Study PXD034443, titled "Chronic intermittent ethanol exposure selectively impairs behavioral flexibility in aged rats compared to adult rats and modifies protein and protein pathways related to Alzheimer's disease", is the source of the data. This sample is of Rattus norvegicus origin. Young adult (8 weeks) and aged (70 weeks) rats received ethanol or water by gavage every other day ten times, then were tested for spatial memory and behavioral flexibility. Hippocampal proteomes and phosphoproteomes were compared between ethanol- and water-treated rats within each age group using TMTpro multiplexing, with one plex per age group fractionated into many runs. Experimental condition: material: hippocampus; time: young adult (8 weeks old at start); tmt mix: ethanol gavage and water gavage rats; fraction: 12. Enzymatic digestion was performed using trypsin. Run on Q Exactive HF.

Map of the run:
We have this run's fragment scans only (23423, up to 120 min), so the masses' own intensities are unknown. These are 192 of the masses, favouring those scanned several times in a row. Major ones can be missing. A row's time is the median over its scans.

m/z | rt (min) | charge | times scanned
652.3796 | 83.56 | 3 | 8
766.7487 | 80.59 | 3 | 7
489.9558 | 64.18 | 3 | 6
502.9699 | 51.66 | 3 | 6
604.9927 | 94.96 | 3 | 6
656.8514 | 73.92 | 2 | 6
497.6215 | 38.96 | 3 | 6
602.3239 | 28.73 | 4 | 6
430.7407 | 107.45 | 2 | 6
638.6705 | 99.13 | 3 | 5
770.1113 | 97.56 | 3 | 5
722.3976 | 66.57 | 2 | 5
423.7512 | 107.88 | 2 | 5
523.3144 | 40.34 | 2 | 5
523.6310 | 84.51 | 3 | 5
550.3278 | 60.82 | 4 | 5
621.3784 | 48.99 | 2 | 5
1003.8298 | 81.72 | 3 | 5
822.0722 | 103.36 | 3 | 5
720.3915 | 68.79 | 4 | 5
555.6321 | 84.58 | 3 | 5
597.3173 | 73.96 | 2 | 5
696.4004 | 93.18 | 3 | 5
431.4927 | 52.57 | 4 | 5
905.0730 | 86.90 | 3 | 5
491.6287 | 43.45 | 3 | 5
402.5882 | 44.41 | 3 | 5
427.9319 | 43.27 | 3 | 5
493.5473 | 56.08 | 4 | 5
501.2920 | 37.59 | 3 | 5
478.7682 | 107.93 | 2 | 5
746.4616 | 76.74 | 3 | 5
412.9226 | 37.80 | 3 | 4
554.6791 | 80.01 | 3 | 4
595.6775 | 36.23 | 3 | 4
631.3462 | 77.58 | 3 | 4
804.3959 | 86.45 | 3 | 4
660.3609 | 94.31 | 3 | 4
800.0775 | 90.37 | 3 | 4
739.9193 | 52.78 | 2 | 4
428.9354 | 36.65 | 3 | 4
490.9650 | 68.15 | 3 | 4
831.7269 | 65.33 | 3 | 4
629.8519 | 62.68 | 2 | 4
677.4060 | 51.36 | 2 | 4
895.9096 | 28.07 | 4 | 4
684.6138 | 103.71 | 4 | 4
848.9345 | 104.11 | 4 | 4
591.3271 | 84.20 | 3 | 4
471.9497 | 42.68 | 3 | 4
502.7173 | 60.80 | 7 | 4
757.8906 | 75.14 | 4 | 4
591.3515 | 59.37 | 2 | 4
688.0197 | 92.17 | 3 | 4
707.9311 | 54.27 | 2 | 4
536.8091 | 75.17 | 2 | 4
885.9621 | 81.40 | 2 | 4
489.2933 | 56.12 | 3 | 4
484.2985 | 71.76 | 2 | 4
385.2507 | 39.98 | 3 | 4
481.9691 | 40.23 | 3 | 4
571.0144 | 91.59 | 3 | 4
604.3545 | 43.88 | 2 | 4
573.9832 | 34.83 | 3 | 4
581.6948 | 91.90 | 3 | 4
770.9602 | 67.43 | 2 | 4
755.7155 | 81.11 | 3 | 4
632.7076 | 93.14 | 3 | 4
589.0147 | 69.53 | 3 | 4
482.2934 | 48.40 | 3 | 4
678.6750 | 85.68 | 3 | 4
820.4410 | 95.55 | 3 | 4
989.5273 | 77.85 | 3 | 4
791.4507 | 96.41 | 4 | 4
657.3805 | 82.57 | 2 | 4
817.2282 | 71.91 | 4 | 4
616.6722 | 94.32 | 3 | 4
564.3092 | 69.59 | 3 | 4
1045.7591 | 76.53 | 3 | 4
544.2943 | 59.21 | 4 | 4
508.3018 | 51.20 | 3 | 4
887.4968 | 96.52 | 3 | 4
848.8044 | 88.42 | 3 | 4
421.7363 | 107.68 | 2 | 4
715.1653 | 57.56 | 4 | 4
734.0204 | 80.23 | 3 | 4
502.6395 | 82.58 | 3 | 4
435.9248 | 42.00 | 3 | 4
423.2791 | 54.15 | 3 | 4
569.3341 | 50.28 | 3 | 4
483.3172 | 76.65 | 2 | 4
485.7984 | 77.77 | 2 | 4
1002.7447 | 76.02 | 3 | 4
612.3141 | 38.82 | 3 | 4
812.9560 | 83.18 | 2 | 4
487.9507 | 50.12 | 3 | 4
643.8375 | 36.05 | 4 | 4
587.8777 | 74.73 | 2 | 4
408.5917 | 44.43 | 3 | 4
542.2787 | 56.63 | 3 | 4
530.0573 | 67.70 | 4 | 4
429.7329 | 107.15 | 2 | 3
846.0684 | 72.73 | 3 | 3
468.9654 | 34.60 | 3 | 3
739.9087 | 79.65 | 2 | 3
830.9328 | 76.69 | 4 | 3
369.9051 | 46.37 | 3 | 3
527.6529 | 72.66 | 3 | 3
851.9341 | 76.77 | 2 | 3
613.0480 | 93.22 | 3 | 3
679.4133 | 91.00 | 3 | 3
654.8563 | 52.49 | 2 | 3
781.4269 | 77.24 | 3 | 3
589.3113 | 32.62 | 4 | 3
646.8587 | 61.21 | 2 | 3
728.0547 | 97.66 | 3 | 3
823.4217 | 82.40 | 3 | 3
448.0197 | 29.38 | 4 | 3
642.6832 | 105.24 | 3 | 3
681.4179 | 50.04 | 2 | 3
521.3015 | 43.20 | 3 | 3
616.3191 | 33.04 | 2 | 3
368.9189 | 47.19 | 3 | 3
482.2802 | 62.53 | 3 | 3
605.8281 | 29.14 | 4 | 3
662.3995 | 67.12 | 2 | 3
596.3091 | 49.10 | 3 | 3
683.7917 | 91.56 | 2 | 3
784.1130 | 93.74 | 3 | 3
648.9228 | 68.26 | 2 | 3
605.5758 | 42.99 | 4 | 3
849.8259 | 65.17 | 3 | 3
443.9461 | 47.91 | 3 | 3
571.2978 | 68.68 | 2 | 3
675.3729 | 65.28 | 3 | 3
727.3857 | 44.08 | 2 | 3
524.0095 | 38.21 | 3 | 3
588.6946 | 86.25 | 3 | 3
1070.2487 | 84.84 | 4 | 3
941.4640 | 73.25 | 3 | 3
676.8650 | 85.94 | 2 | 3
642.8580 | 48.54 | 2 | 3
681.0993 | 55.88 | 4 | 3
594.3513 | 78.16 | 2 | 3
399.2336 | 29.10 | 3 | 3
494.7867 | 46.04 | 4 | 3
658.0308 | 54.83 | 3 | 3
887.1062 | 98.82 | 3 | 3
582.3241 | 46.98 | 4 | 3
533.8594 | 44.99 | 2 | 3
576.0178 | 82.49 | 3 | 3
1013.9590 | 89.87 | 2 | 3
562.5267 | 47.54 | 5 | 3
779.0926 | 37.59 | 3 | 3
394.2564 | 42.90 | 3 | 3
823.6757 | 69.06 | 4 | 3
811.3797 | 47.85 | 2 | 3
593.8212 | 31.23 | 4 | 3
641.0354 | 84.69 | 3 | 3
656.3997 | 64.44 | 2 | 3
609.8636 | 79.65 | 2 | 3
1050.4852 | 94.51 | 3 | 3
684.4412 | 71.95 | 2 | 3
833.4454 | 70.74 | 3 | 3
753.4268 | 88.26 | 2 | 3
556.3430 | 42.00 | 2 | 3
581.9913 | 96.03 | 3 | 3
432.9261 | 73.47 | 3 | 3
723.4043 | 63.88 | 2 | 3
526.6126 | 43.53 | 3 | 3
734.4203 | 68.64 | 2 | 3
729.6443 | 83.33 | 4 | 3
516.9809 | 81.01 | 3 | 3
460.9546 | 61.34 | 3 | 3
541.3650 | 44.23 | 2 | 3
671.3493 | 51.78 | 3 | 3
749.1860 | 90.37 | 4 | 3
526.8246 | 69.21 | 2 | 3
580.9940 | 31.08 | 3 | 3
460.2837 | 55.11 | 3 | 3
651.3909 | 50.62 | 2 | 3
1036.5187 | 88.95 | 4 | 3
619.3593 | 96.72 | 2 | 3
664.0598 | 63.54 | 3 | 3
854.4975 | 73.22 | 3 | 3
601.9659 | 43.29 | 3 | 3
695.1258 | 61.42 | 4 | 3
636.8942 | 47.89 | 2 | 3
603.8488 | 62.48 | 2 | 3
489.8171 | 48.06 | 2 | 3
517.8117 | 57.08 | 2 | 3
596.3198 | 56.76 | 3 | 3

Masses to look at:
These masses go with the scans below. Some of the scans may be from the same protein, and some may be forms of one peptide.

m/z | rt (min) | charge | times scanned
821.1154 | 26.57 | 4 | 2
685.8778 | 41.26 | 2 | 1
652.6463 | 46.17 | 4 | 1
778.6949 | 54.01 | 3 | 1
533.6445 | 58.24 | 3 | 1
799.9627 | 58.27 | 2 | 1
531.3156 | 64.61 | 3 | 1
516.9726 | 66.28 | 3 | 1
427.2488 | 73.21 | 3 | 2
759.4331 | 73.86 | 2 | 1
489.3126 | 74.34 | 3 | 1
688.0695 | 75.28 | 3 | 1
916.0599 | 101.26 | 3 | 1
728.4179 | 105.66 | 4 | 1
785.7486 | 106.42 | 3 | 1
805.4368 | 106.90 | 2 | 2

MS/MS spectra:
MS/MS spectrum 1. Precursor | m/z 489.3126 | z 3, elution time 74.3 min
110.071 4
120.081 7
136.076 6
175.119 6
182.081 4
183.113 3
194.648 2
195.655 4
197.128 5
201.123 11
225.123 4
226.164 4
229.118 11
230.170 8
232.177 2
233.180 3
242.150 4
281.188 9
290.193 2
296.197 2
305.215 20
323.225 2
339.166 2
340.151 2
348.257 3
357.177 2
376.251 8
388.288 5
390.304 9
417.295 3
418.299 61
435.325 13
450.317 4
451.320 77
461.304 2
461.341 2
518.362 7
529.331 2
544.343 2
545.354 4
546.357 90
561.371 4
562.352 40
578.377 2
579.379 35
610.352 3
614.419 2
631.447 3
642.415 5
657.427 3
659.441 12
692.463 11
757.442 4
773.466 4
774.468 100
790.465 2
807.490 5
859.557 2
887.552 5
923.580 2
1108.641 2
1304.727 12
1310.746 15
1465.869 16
Annotated peaks:
| m/z | ion |
|---|---|
| 451.320 | y1 |
| 226.164 | y1²⁺ |
| 579.379 | y2 |
| 290.193 | y2²⁺ |
| 692.463 | y3 |
| 807.490 | y4 |
| 418.299 | b1 |
| 546.357 | b2 |
| 659.441 | b3 |
| 774.468 | b4 |
| 887.552 | b5 |
| 561.371 | y2-H2O |
| 562.352 | y2-NH3 |
| 790.465 | y4-NH3 |
| 529.331 | b2-NH3 |
| 642.415 | b3-NH3 |
| 757.442 | b4-NH3 |
| 390.304 | a1 |
| 518.362 | a2 |
| 631.447 | a3 |
| 859.557 | a5 |
| 201.123 | int(LD-CO) |
| 229.118 | int(LD) |
| 242.150 | int(QL) |
| 357.177 | int(QLD) |
| 305.215 | tag ion |
Likeliest peptide: [TMTpro]-LQLDLQK[TMTpro]
Reliability: probable, 85%
Runners-up: [TMTpro]-LQIDLQK[TMTpro] (outside chance, 15%)
Leucine and isoleucine cannot be told apart here.

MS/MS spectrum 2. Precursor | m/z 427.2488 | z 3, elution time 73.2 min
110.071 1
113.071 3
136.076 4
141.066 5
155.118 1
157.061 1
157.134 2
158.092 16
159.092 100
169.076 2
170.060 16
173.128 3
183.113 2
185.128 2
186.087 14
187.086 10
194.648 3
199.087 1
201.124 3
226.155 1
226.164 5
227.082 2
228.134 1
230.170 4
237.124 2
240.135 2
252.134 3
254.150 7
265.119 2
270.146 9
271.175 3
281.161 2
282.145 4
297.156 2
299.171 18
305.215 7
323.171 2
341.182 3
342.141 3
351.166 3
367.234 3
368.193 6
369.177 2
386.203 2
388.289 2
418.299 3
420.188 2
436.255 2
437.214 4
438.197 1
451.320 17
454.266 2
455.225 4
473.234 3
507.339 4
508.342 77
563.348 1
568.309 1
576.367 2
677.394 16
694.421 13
Annotated peaks:
| m/z | ion |
|---|---|
| 451.320 | y1 |
| 226.164 | y1²⁺ |
| 508.342 | y2 |
| 694.421 | y3 |
| 186.087 | b2 |
| 299.171 | b3 |
| 386.203 | b4 |
| 473.234 | b5 |
| 677.394 | y3-NH3 |
| 281.161 | b3-H2O |
| 282.145 | b3-NH3 |
| 368.193 | b4-H2O |
| 369.177 | b4-NH3 |
| 455.225 | b5-H2O |
| 568.309 | b6-H2O |
| 158.092 | a2 |
| 271.175 | a3 |
| 157.134 | int(AL-CO) |
| 173.128 | int(LS-CO) |
| 183.113 | int(LS-H2O) |
| 185.128 | int(AL) |
| 201.124 | int(LS) |
| 159.092 | imm W |
| 305.215 | tag ion |
Likeliest peptide: NALSSLWGK[TMTpro]
Reliability: secure, 99%

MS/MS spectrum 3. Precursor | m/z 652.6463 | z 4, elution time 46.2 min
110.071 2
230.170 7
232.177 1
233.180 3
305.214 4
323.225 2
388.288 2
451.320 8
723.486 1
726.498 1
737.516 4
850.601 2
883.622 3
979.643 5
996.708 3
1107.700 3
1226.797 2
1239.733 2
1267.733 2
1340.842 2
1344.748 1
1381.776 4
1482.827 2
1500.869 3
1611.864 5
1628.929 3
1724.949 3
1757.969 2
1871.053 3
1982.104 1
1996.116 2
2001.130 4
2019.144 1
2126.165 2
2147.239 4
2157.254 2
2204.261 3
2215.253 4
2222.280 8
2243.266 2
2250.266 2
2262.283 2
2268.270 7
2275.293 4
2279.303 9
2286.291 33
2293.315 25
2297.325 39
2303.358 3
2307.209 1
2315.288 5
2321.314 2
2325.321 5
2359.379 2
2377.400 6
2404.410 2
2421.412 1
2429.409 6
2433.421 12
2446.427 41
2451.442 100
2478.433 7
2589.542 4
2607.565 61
Annotated peaks:
| m/z | ion |
|---|---|
| 451.320 | y1 |
| 883.622 | y2 |
| 996.708 | y3 |
| 1226.797 | y5 |
| 1340.842 | y6 |
| 1500.869 | y7 |
| 1628.929 | y8 |
| 1757.969 | y9 |
| 1871.053 | y10 |
| 737.516 | b1 |
| 850.601 | b2 |
| 979.643 | b3 |
| 1107.700 | b4 |
| 1267.733 | b5 |
| 1381.776 | b6 |
| 1482.827 | b7 |
| 1611.864 | b8 |
| 1724.949 | b9 |
| 2157.254 | b10 |
| 1239.733 | a5 |
| 2607.565 | p |
| 305.214 | tag ion |
Likeliest peptide: [TMTpro]-K[TMTpro]LEQC[Carbamidomethyl]NTELK[TMTpro]K[TMTpro]
Reliability: probable, 90%

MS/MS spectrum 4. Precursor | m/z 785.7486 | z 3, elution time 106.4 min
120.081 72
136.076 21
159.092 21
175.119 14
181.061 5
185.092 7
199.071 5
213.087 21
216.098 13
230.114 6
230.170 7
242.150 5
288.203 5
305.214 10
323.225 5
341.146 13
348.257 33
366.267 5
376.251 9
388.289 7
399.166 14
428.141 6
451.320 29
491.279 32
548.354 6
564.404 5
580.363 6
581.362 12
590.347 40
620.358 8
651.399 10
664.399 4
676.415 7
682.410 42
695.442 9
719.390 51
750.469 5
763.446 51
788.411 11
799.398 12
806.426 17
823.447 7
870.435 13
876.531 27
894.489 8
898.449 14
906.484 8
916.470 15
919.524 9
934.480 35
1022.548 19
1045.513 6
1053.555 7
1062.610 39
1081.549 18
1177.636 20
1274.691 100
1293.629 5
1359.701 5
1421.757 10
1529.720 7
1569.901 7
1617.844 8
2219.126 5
Annotated peaks:
| m/z | ion |
|---|---|
| 175.119 | y1 |
| 288.203 | y2 |
| 548.354 | y4 |
| 676.415 | y5 |
| 763.446 | y6 |
| 876.531 | y7 |
| 1062.610 | y8 |
| 1177.636 | y9 |
| 1274.691 | y10 |
| 1421.757 | y11 |
| 376.251 | b1 |
| 491.279 | b2 |
| 590.347 | b3 |
| 719.390 | b4 |
| 806.426 | b5 |
| 934.480 | b6 |
| 1081.549 | b7 |
| 1293.629 | b9 |
| 788.411 | b5-H2O |
| 916.470 | b6-H2O |
| 348.257 | a1 |
| 906.484 | a6 |
| 1053.555 | a7 |
| 185.092 | int(PD-CO) |
| 213.087 | int(PD) |
| 216.098 | int(SQ) |
| 399.166 | int(PDW) |
| 120.081 | imm F |
| 159.092 | imm W |
| 305.214 | tag ion |
Likeliest peptide: [TMTpro]-ADVESQFPDWISQFLLR
Reliability: secure, 99%

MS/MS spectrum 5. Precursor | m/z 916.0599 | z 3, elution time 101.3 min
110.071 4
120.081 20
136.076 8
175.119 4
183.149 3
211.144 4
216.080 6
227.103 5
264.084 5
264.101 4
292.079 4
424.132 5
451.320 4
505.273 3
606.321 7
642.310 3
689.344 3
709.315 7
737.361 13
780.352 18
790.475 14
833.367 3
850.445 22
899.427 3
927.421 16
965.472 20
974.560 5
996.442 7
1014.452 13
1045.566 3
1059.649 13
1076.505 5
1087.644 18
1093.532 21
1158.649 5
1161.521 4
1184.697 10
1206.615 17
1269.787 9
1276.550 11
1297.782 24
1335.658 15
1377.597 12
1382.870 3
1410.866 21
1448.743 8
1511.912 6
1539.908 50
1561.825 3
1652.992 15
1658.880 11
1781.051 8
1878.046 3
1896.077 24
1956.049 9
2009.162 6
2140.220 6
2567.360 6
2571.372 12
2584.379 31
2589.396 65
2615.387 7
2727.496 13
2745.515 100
Annotated peaks:
| m/z | ion |
|---|---|
| 264.101 | y2 |
| 424.132 | y3 |
| 709.315 | b3 |
| 780.352 | b4 |
| 927.421 | b5 |
| 1014.452 | b6 |
| 1161.521 | b7 |
| 1276.550 | b8 |
| 1377.597 | b9 |
| 996.442 | b6-H2O |
| 899.427 | a5 |
| 120.081 | imm F |
| 136.076 | imm Y |
Likeliest peptide: [TMTpro]-DEC[Carbamidomethyl]AFSFDTPESEGGLYIC[Carbamidomethyl]MN
Reliability: probable, 90%

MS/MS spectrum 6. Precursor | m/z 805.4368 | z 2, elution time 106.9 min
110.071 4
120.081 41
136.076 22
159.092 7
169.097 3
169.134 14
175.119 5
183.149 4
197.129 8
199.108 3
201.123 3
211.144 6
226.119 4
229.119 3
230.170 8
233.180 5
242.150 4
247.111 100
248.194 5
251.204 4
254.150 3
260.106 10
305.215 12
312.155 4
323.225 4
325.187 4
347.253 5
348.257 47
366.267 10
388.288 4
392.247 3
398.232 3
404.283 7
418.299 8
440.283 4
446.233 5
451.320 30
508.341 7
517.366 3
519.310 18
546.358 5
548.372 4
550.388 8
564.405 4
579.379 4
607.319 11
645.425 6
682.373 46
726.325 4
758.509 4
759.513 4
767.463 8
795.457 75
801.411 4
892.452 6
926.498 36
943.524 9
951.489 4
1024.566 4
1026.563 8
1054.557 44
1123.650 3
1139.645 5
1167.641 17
Annotated peaks:
| m/z | ion |
|---|---|
| 247.111 | y2 |
| 404.283 | b1 |
| 519.310 | b2 |
| 682.373 | b3 |
| 795.457 | b4 |
| 926.498 | b5 |
| 1054.557 | b6 |
| 1167.641 | b7 |
| 767.463 | a4 |
| 1026.563 | a6 |
| 1139.645 | a7 |
| 169.134 | int(PV-CO) |
| 183.149 | int(LP-CO) |
| 197.129 | int(PV) |
| 211.144 | int(LP) |
| 242.150 | int(QL) |
| 260.106 | int(MQ) |
| 136.076 | imm Y |
| 305.215 | tag ion |
Likeliest peptide: [TMTpro]-VDYIMQLPVPM
Reliability: secure, 99%

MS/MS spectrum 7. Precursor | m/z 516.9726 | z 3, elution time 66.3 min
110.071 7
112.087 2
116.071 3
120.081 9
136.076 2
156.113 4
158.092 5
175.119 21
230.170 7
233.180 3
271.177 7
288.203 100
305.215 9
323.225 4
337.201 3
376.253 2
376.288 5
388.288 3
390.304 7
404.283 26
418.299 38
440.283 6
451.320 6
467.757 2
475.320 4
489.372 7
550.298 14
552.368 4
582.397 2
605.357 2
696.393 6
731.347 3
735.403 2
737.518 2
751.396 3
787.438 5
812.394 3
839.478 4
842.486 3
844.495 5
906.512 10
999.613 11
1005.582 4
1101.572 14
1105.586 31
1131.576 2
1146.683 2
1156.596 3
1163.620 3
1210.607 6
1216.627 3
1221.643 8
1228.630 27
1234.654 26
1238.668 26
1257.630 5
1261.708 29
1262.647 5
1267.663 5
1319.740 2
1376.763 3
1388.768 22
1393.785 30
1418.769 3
Annotated peaks:
| m/z | ion |
|---|---|
| 175.119 | y1 |
| 288.203 | y2 |
| 550.298 | y4 |
| 812.394 | y6 |
| 737.518 | b1 |
| 999.613 | b3 |
| 1146.683 | b4 |
| 1261.708 | b5 |
| 158.092 | y1-NH3 |
| 271.177 | y2-NH3 |
| 112.087 | imm R-NH3 |
| 120.081 | imm F |
| 305.215 | tag ion |
Likeliest peptide: [TMTpro]-K[TMTpro]FDFDLR
Reliability: secure, 98%

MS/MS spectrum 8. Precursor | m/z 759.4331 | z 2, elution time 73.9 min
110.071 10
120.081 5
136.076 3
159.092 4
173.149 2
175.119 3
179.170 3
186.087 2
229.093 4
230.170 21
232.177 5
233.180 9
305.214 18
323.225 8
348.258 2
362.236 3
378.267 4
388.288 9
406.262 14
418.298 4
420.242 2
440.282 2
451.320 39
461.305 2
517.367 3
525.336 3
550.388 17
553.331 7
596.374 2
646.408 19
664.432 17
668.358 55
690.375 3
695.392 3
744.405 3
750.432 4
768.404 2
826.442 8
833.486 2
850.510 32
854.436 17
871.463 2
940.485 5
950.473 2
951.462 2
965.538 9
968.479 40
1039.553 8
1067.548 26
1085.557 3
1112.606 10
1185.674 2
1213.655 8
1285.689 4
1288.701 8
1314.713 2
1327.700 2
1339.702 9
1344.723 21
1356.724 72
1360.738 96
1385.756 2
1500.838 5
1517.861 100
Annotated peaks:
| m/z | ion |
|---|---|
| 451.320 | y1 |
| 550.388 | y2 |
| 664.432 | y3 |
| 850.510 | y4 |
| 965.538 | y5 |
| 1112.606 | y6 |
| 406.262 | b1 |
| 553.331 | b2 |
| 668.358 | b3 |
| 854.436 | b4 |
| 968.479 | b5 |
| 1067.548 | b6 |
| 833.486 | y4-NH3 |
| 950.473 | b5-H2O |
| 951.462 | b5-NH3 |
| 378.267 | a1 |
| 525.336 | a2 |
| 826.442 | a4 |
| 940.485 | a5 |
| 1039.553 | a6 |
| 750.432 | p-H2O²⁺ |
| 1517.861 | p |
| 120.081 | imm F |
| 159.092 | imm W |
| 305.214 | tag ion |
Likeliest peptide: [TMTpro]-TFDWNVK[TMTpro]
Reliability: secure, 99%

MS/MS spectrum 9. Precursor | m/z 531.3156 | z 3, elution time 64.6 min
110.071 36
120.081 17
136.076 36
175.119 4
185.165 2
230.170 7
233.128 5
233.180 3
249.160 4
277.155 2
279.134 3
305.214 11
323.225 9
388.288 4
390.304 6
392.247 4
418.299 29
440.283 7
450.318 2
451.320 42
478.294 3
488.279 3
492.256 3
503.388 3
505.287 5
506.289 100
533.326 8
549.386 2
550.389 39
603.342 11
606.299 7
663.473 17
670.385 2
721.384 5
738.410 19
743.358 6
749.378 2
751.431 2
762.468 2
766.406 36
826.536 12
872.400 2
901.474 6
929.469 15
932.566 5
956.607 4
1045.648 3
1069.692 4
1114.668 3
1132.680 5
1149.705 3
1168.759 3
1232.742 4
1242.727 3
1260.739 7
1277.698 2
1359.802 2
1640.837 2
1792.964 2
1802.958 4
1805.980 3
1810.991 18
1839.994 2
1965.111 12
Annotated peaks:
| m/z | ion |
|---|---|
| 451.320 | y1 |
| 550.389 | y2 |
| 663.473 | y3 |
| 826.536 | y4 |
| 392.247 | b1 |
| 506.289 | b2 |
| 603.342 | b3 |
| 766.406 | b4 |
| 929.469 | b5 |
| 488.279 | b2-H2O |
| 749.378 | b4-NH3 |
| 478.294 | a2 |
| 738.410 | a4 |
| 901.474 | a5 |
| 249.160 | int(YI-CO) |
| 277.155 | int(YI) |
| 136.076 | imm Y |
| 305.214 | tag ion |
Likeliest peptide: [TMTpro]-SNPYYIVK[TMTpro]
Reliability: secure, 99%

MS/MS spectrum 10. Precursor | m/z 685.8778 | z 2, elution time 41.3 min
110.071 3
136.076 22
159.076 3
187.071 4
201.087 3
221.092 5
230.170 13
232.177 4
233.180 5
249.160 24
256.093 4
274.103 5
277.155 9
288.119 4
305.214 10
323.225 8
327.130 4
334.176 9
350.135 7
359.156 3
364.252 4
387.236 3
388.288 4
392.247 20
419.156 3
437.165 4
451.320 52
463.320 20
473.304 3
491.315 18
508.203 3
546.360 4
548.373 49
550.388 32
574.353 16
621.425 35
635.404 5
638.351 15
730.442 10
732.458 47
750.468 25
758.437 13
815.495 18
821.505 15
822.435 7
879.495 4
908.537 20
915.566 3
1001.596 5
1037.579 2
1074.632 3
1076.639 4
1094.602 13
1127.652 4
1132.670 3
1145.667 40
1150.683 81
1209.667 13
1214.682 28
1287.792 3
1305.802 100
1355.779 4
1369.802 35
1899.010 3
Annotated peaks:
| m/z | ion |
|---|---|
| 451.320 | y1 |
| 550.388 | y2 |
| 621.425 | y3 |
| 750.468 | y4 |
| 821.505 | y5 |
| 908.537 | y6 |
| 1037.579 | y7 |
| 1094.602 | y8 |
| 277.155 | b2 |
| 334.176 | b3 |
| 732.458 | y4-H2O |
| 249.160 | a2 |
| 256.093 | int(GES-H2O) |
| 274.103 | int(GES) |
| 288.119 | int(ESA) |
| 350.135 | int(YGE) |
| 359.156 | int(SAEA) |
| 437.165 | int(YGES) |
| 136.076 | imm Y |
| 305.214 | tag ion |
Likeliest peptide: IYGESAEAVK[TMTpro]
Reliability: secure, 99%

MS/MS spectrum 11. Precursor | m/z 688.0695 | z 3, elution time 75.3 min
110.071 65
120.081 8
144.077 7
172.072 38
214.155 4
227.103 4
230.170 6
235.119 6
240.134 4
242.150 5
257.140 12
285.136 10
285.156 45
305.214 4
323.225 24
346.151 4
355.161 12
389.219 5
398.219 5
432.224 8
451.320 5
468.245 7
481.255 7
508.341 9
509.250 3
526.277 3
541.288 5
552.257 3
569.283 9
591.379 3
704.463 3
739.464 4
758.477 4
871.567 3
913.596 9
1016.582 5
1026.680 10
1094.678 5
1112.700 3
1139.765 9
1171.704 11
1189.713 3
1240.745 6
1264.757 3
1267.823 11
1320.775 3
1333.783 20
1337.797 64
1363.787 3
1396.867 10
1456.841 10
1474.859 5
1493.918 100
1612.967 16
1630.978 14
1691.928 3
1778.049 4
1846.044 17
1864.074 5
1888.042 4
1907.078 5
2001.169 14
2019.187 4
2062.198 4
Annotated peaks: -
Likeliest peptide: unassigned

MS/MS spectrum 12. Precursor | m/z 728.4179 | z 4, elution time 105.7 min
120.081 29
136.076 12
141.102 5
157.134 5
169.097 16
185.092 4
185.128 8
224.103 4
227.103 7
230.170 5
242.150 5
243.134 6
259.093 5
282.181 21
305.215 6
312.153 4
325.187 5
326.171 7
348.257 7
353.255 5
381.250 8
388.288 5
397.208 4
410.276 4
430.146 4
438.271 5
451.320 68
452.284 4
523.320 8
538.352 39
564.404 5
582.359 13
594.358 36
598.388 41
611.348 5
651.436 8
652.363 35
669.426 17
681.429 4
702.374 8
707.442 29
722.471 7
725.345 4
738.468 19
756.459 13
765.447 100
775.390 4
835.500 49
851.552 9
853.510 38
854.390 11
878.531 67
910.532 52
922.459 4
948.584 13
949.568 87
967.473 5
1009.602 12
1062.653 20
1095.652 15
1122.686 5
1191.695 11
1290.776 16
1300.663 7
Annotated peaks:
| m/z | ion |
|---|---|
| 451.320 | y1 |
| 598.388 | y2 |
| 669.426 | y3 |
| 756.459 | y4 |
| 853.510 | y5 |
| 910.532 | y6 |
| 1009.602 | y7 |
| 1122.686 | y8 |
| 1290.776 | y10 |
| 452.284 | b1 |
| 523.320 | b2 |
| 652.363 | b3 |
| 765.447 | b4 |
| 878.531 | b5 |
| 949.568 | b6 |
| 1062.653 | b7 |
| 1191.695 | b8 |
| 835.500 | y5-H2O |
| 141.102 | int(PA-CO) |
| 157.134 | int(LA-CO) |
| 169.097 | int(PA) |
| 185.092 | int(PS) |
| 185.128 | int(LA) |
| 243.134 | int(EL) |
| 282.181 | int(PAL) |
| 325.187 | int(GVPA) |
| 381.250 | int(VPAL) |
| 438.271 | int(PALVG) |
| 120.081 | imm F |
| 305.215 | tag ion |
Likeliest peptide: [TMTpro]-FAELLALESEGGVPALVGPSAFK[TMTpro]
Reliability: secure, 99%

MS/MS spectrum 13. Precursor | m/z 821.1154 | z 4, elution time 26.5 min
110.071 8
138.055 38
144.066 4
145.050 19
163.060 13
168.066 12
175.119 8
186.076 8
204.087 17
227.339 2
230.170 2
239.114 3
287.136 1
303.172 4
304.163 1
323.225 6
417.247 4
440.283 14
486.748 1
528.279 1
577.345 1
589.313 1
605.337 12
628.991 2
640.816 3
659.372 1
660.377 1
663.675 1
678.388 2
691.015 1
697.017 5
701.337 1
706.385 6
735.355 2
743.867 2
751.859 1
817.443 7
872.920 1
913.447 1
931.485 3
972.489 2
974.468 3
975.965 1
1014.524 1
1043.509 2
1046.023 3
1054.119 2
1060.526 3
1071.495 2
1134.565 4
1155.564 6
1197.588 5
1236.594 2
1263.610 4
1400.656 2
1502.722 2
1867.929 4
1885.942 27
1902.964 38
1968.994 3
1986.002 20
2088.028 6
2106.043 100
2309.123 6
Annotated peaks:
| m/z | ion |
|---|---|
| 175.119 | y1 |
| 304.163 | y2 |
| 417.247 | y3 |
| 659.372 | y5 |
| 817.443 | y7 |
| 931.485 | y8 |
| 1060.526 | y9 |
| 1197.588 | y10 |
| 605.337 | b2 |
| 303.172 | b2²⁺ |
| 706.385 | b3 |
| 972.489 | b5 |
| 486.748 | b5²⁺ |
| 743.867 | b10²⁺ |
| 287.136 | y2-NH3 |
| 528.279 | y4-H2O |
| 1043.509 | y9-NH3 |
| 640.816 | y11-H2O²⁺ |
| 735.355 | b10-NH3²⁺ |
| 440.283 | a1 |
| 577.345 | a2 |
| 678.388 | a3 |
| 138.055 | oxonium HexNAc fragment |
| 144.066 | oxonium HexNAc fragment |
| 168.066 | oxonium HexNAc-2H2O |
| 186.076 | oxonium HexNAc-H2O |
| 204.087 | oxonium HexNAc |
| 1902.964 | Y0 |
| 2106.043 | Y1 |
| 2309.123 | Y2 |
| 239.114 | int(HT) |
| 110.071 | imm H |
Likeliest peptide: [TMTpro]-YHTHEN[Glycan:HexNAc2Hex6]GTLEIER
Reliability: probable, 90%

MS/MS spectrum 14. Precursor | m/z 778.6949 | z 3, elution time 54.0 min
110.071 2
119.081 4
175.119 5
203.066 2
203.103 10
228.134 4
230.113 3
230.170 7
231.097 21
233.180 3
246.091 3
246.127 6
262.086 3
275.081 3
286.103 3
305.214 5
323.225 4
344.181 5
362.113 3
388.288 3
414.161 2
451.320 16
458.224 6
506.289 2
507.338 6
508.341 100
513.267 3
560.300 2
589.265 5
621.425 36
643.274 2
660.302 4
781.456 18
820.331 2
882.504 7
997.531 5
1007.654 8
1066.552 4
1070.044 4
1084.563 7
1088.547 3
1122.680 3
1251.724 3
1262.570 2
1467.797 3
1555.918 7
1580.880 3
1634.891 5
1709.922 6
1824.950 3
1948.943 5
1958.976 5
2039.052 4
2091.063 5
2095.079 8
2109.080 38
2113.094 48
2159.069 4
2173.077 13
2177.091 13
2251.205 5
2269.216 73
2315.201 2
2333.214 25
Annotated peaks:
| m/z | ion |
|---|---|
| 451.320 | y1 |
| 508.341 | y2 |
| 621.425 | y3 |
| 781.456 | y4 |
| 882.504 | y5 |
| 997.531 | y6 |
| 1084.563 | y7 |
| 231.097 | b2 |
| 344.181 | b3 |
| 458.224 | b4 |
| 589.265 | b5 |
| 660.302 | b6 |
| 820.331 | b7 |
| 1066.552 | y7-H2O |
| 643.274 | b6-NH3 |
| 203.103 | a2 |
| 362.113 | int(C[Carbamidomethyl]NS) |
| 305.214 | tag ion |
Likeliest peptide: TELNMAC[Carbamidomethyl]NSTQSDTC[Carbamidomethyl]LGK[TMTpro]
Reliability: secure, 99%

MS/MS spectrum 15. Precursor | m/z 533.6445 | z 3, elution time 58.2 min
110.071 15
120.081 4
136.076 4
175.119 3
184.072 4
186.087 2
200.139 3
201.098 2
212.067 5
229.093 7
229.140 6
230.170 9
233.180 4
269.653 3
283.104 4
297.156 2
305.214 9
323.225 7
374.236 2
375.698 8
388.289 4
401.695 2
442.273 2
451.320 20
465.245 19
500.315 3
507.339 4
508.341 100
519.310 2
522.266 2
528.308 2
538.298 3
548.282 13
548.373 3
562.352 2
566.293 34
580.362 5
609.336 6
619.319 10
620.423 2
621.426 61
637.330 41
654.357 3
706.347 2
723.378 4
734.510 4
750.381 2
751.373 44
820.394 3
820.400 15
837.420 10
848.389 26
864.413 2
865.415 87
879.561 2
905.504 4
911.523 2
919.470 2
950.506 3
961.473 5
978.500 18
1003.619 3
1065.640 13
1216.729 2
Annotated peaks:
| m/z | ion |
|---|---|
| 451.320 | y1 |
| 508.341 | y2 |
| 621.426 | y3 |
| 734.510 | y4 |
| 465.245 | b1 |
| 566.293 | b2 |
| 637.330 | b3 |
| 751.373 | b4 |
| 865.415 | b5 |
| 978.500 | b6 |
| 548.282 | b2-H2O |
| 619.319 | b3-H2O |
| 848.389 | b5-NH3 |
| 961.473 | b6-NH3 |
| 538.298 | a2 |
| 609.336 | a3 |
| 723.378 | a4 |
| 837.420 | a5 |
| 950.506 | a6 |
| 186.087 | int(AN) |
| 201.098 | int(NN-CO) |
| 229.093 | int(NN) |
| 305.214 | tag ion |
Likeliest peptide: [TMTpro]-C[Carbamidomethyl]TANNLLGK[TMTpro]
Reliability: secure, 99%

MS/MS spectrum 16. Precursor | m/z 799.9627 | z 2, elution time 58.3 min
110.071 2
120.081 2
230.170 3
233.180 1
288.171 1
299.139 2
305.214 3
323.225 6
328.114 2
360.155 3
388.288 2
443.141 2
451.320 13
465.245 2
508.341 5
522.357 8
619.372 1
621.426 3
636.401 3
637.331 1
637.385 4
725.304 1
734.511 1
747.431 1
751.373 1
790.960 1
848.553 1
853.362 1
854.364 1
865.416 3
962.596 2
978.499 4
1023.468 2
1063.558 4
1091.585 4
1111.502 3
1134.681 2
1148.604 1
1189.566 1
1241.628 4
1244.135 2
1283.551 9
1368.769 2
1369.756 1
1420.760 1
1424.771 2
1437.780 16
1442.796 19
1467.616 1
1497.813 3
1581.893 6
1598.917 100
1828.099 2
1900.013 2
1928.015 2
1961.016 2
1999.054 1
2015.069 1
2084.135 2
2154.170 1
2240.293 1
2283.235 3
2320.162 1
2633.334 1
The same neutral mass as scan 15, in a different charge state and at about the same time. Recurring here: that scan's b3, b4, b5, b6, y1, y2, y3 and y4.
Annotated peaks:
| m/z | ion |
|---|---|
| 451.320 | y1 |
| 508.341 | y2 |
| 621.426 | y3 |
| 734.511 | y4 |
| 848.553 | y5 |
| 962.596 | y6 |
| 1134.681 | y8 |
| 465.245 | b1 |
| 637.331 | b3 |
| 751.373 | b4 |
| 865.416 | b5 |
| 978.499 | b6 |
| 1091.585 | b7 |
| 1148.604 | b8 |
| 790.960 | p-H2O²⁺ |
| 1598.917 | p |
| 305.214 | tag ion |
Likeliest peptide: [TMTpro]-C[Carbamidomethyl]TANNLLGK[TMTpro]
Reliability: secure, 99%

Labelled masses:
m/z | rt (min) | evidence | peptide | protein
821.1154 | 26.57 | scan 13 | [TMTpro]-YHTHEN[Glycan:HexNAc2Hex6]GTLEIER | Chl1
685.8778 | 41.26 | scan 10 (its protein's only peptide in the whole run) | IYGESAEAVK[TMTpro] | Fxr1 (rests on one peptide)
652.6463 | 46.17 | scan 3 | [TMTpro]-K[TMTpro]LEQC[Carbamidomethyl]NTELK[TMTpro]K[TMTpro] | Smc3
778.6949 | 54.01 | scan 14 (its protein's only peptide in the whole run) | TELNMAC[Carbamidomethyl]NSTQSDTC[Carbamidomethyl]LGK[TMTpro] | Kcnc2 (rests on one peptide)
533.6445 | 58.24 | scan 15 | [TMTpro]-C[Carbamidomethyl]TANNLLGK[TMTpro] | Chl1
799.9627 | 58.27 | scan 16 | [TMTpro]-C[Carbamidomethyl]TANNLLGK[TMTpro] | Chl1
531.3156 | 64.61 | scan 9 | [TMTpro]-SNPYYIVK[TMTpro] | Smc3
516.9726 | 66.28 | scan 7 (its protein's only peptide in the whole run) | [TMTpro]-K[TMTpro]FDFDLR | Gigyf1 (rests on one peptide)
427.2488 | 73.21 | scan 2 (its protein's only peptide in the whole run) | NALSSLWGK[TMTpro] | Eif3e (rests on one peptide)
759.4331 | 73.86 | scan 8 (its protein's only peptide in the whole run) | [TMTpro]-TFDWNVK[TMTpro] | Spcs3 (rests on one peptide)
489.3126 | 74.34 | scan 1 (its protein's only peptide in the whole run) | [TMTpro]-LQLDLQK[TMTpro] | Ift74 (rests on one peptide)
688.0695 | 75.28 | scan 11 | no label | -
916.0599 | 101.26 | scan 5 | [TMTpro]-DEC[Carbamidomethyl]AFSFDTPESEGGLYIC[Carbamidomethyl]MN | Usp5
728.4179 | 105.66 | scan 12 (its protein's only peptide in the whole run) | [TMTpro]-FAELLALESEGGVPALVGPSAFK[TMTpro] | Unc5a (rests on one peptide)
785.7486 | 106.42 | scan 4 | [TMTpro]-ADVESQFPDWISQFLLR | Sun2
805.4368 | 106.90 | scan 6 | [TMTpro]-VDYIMQLPVPM | Usp5

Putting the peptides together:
- Scans 3 and 9: 2 peptides of Structural maintenance of chromosomes protein 3 (Smc3, P97690). These scans cover residues 133-140 and 968-978 of its 1191 residues.
- Scans 5 and 6: 2 peptides of Ubiquitin carboxyl-terminal hydrolase (Usp5, A6ILL7). These scans cover residues 28-48 and 483-493 of its 858 residues.
- Scans 13, 15 and 16: 2 peptides of Neural cell adhesion molecule L1-like protein (Chl1, A0A8I5Y8T8). These scans cover residues 310-318 and 471-483 of its 1209 residues.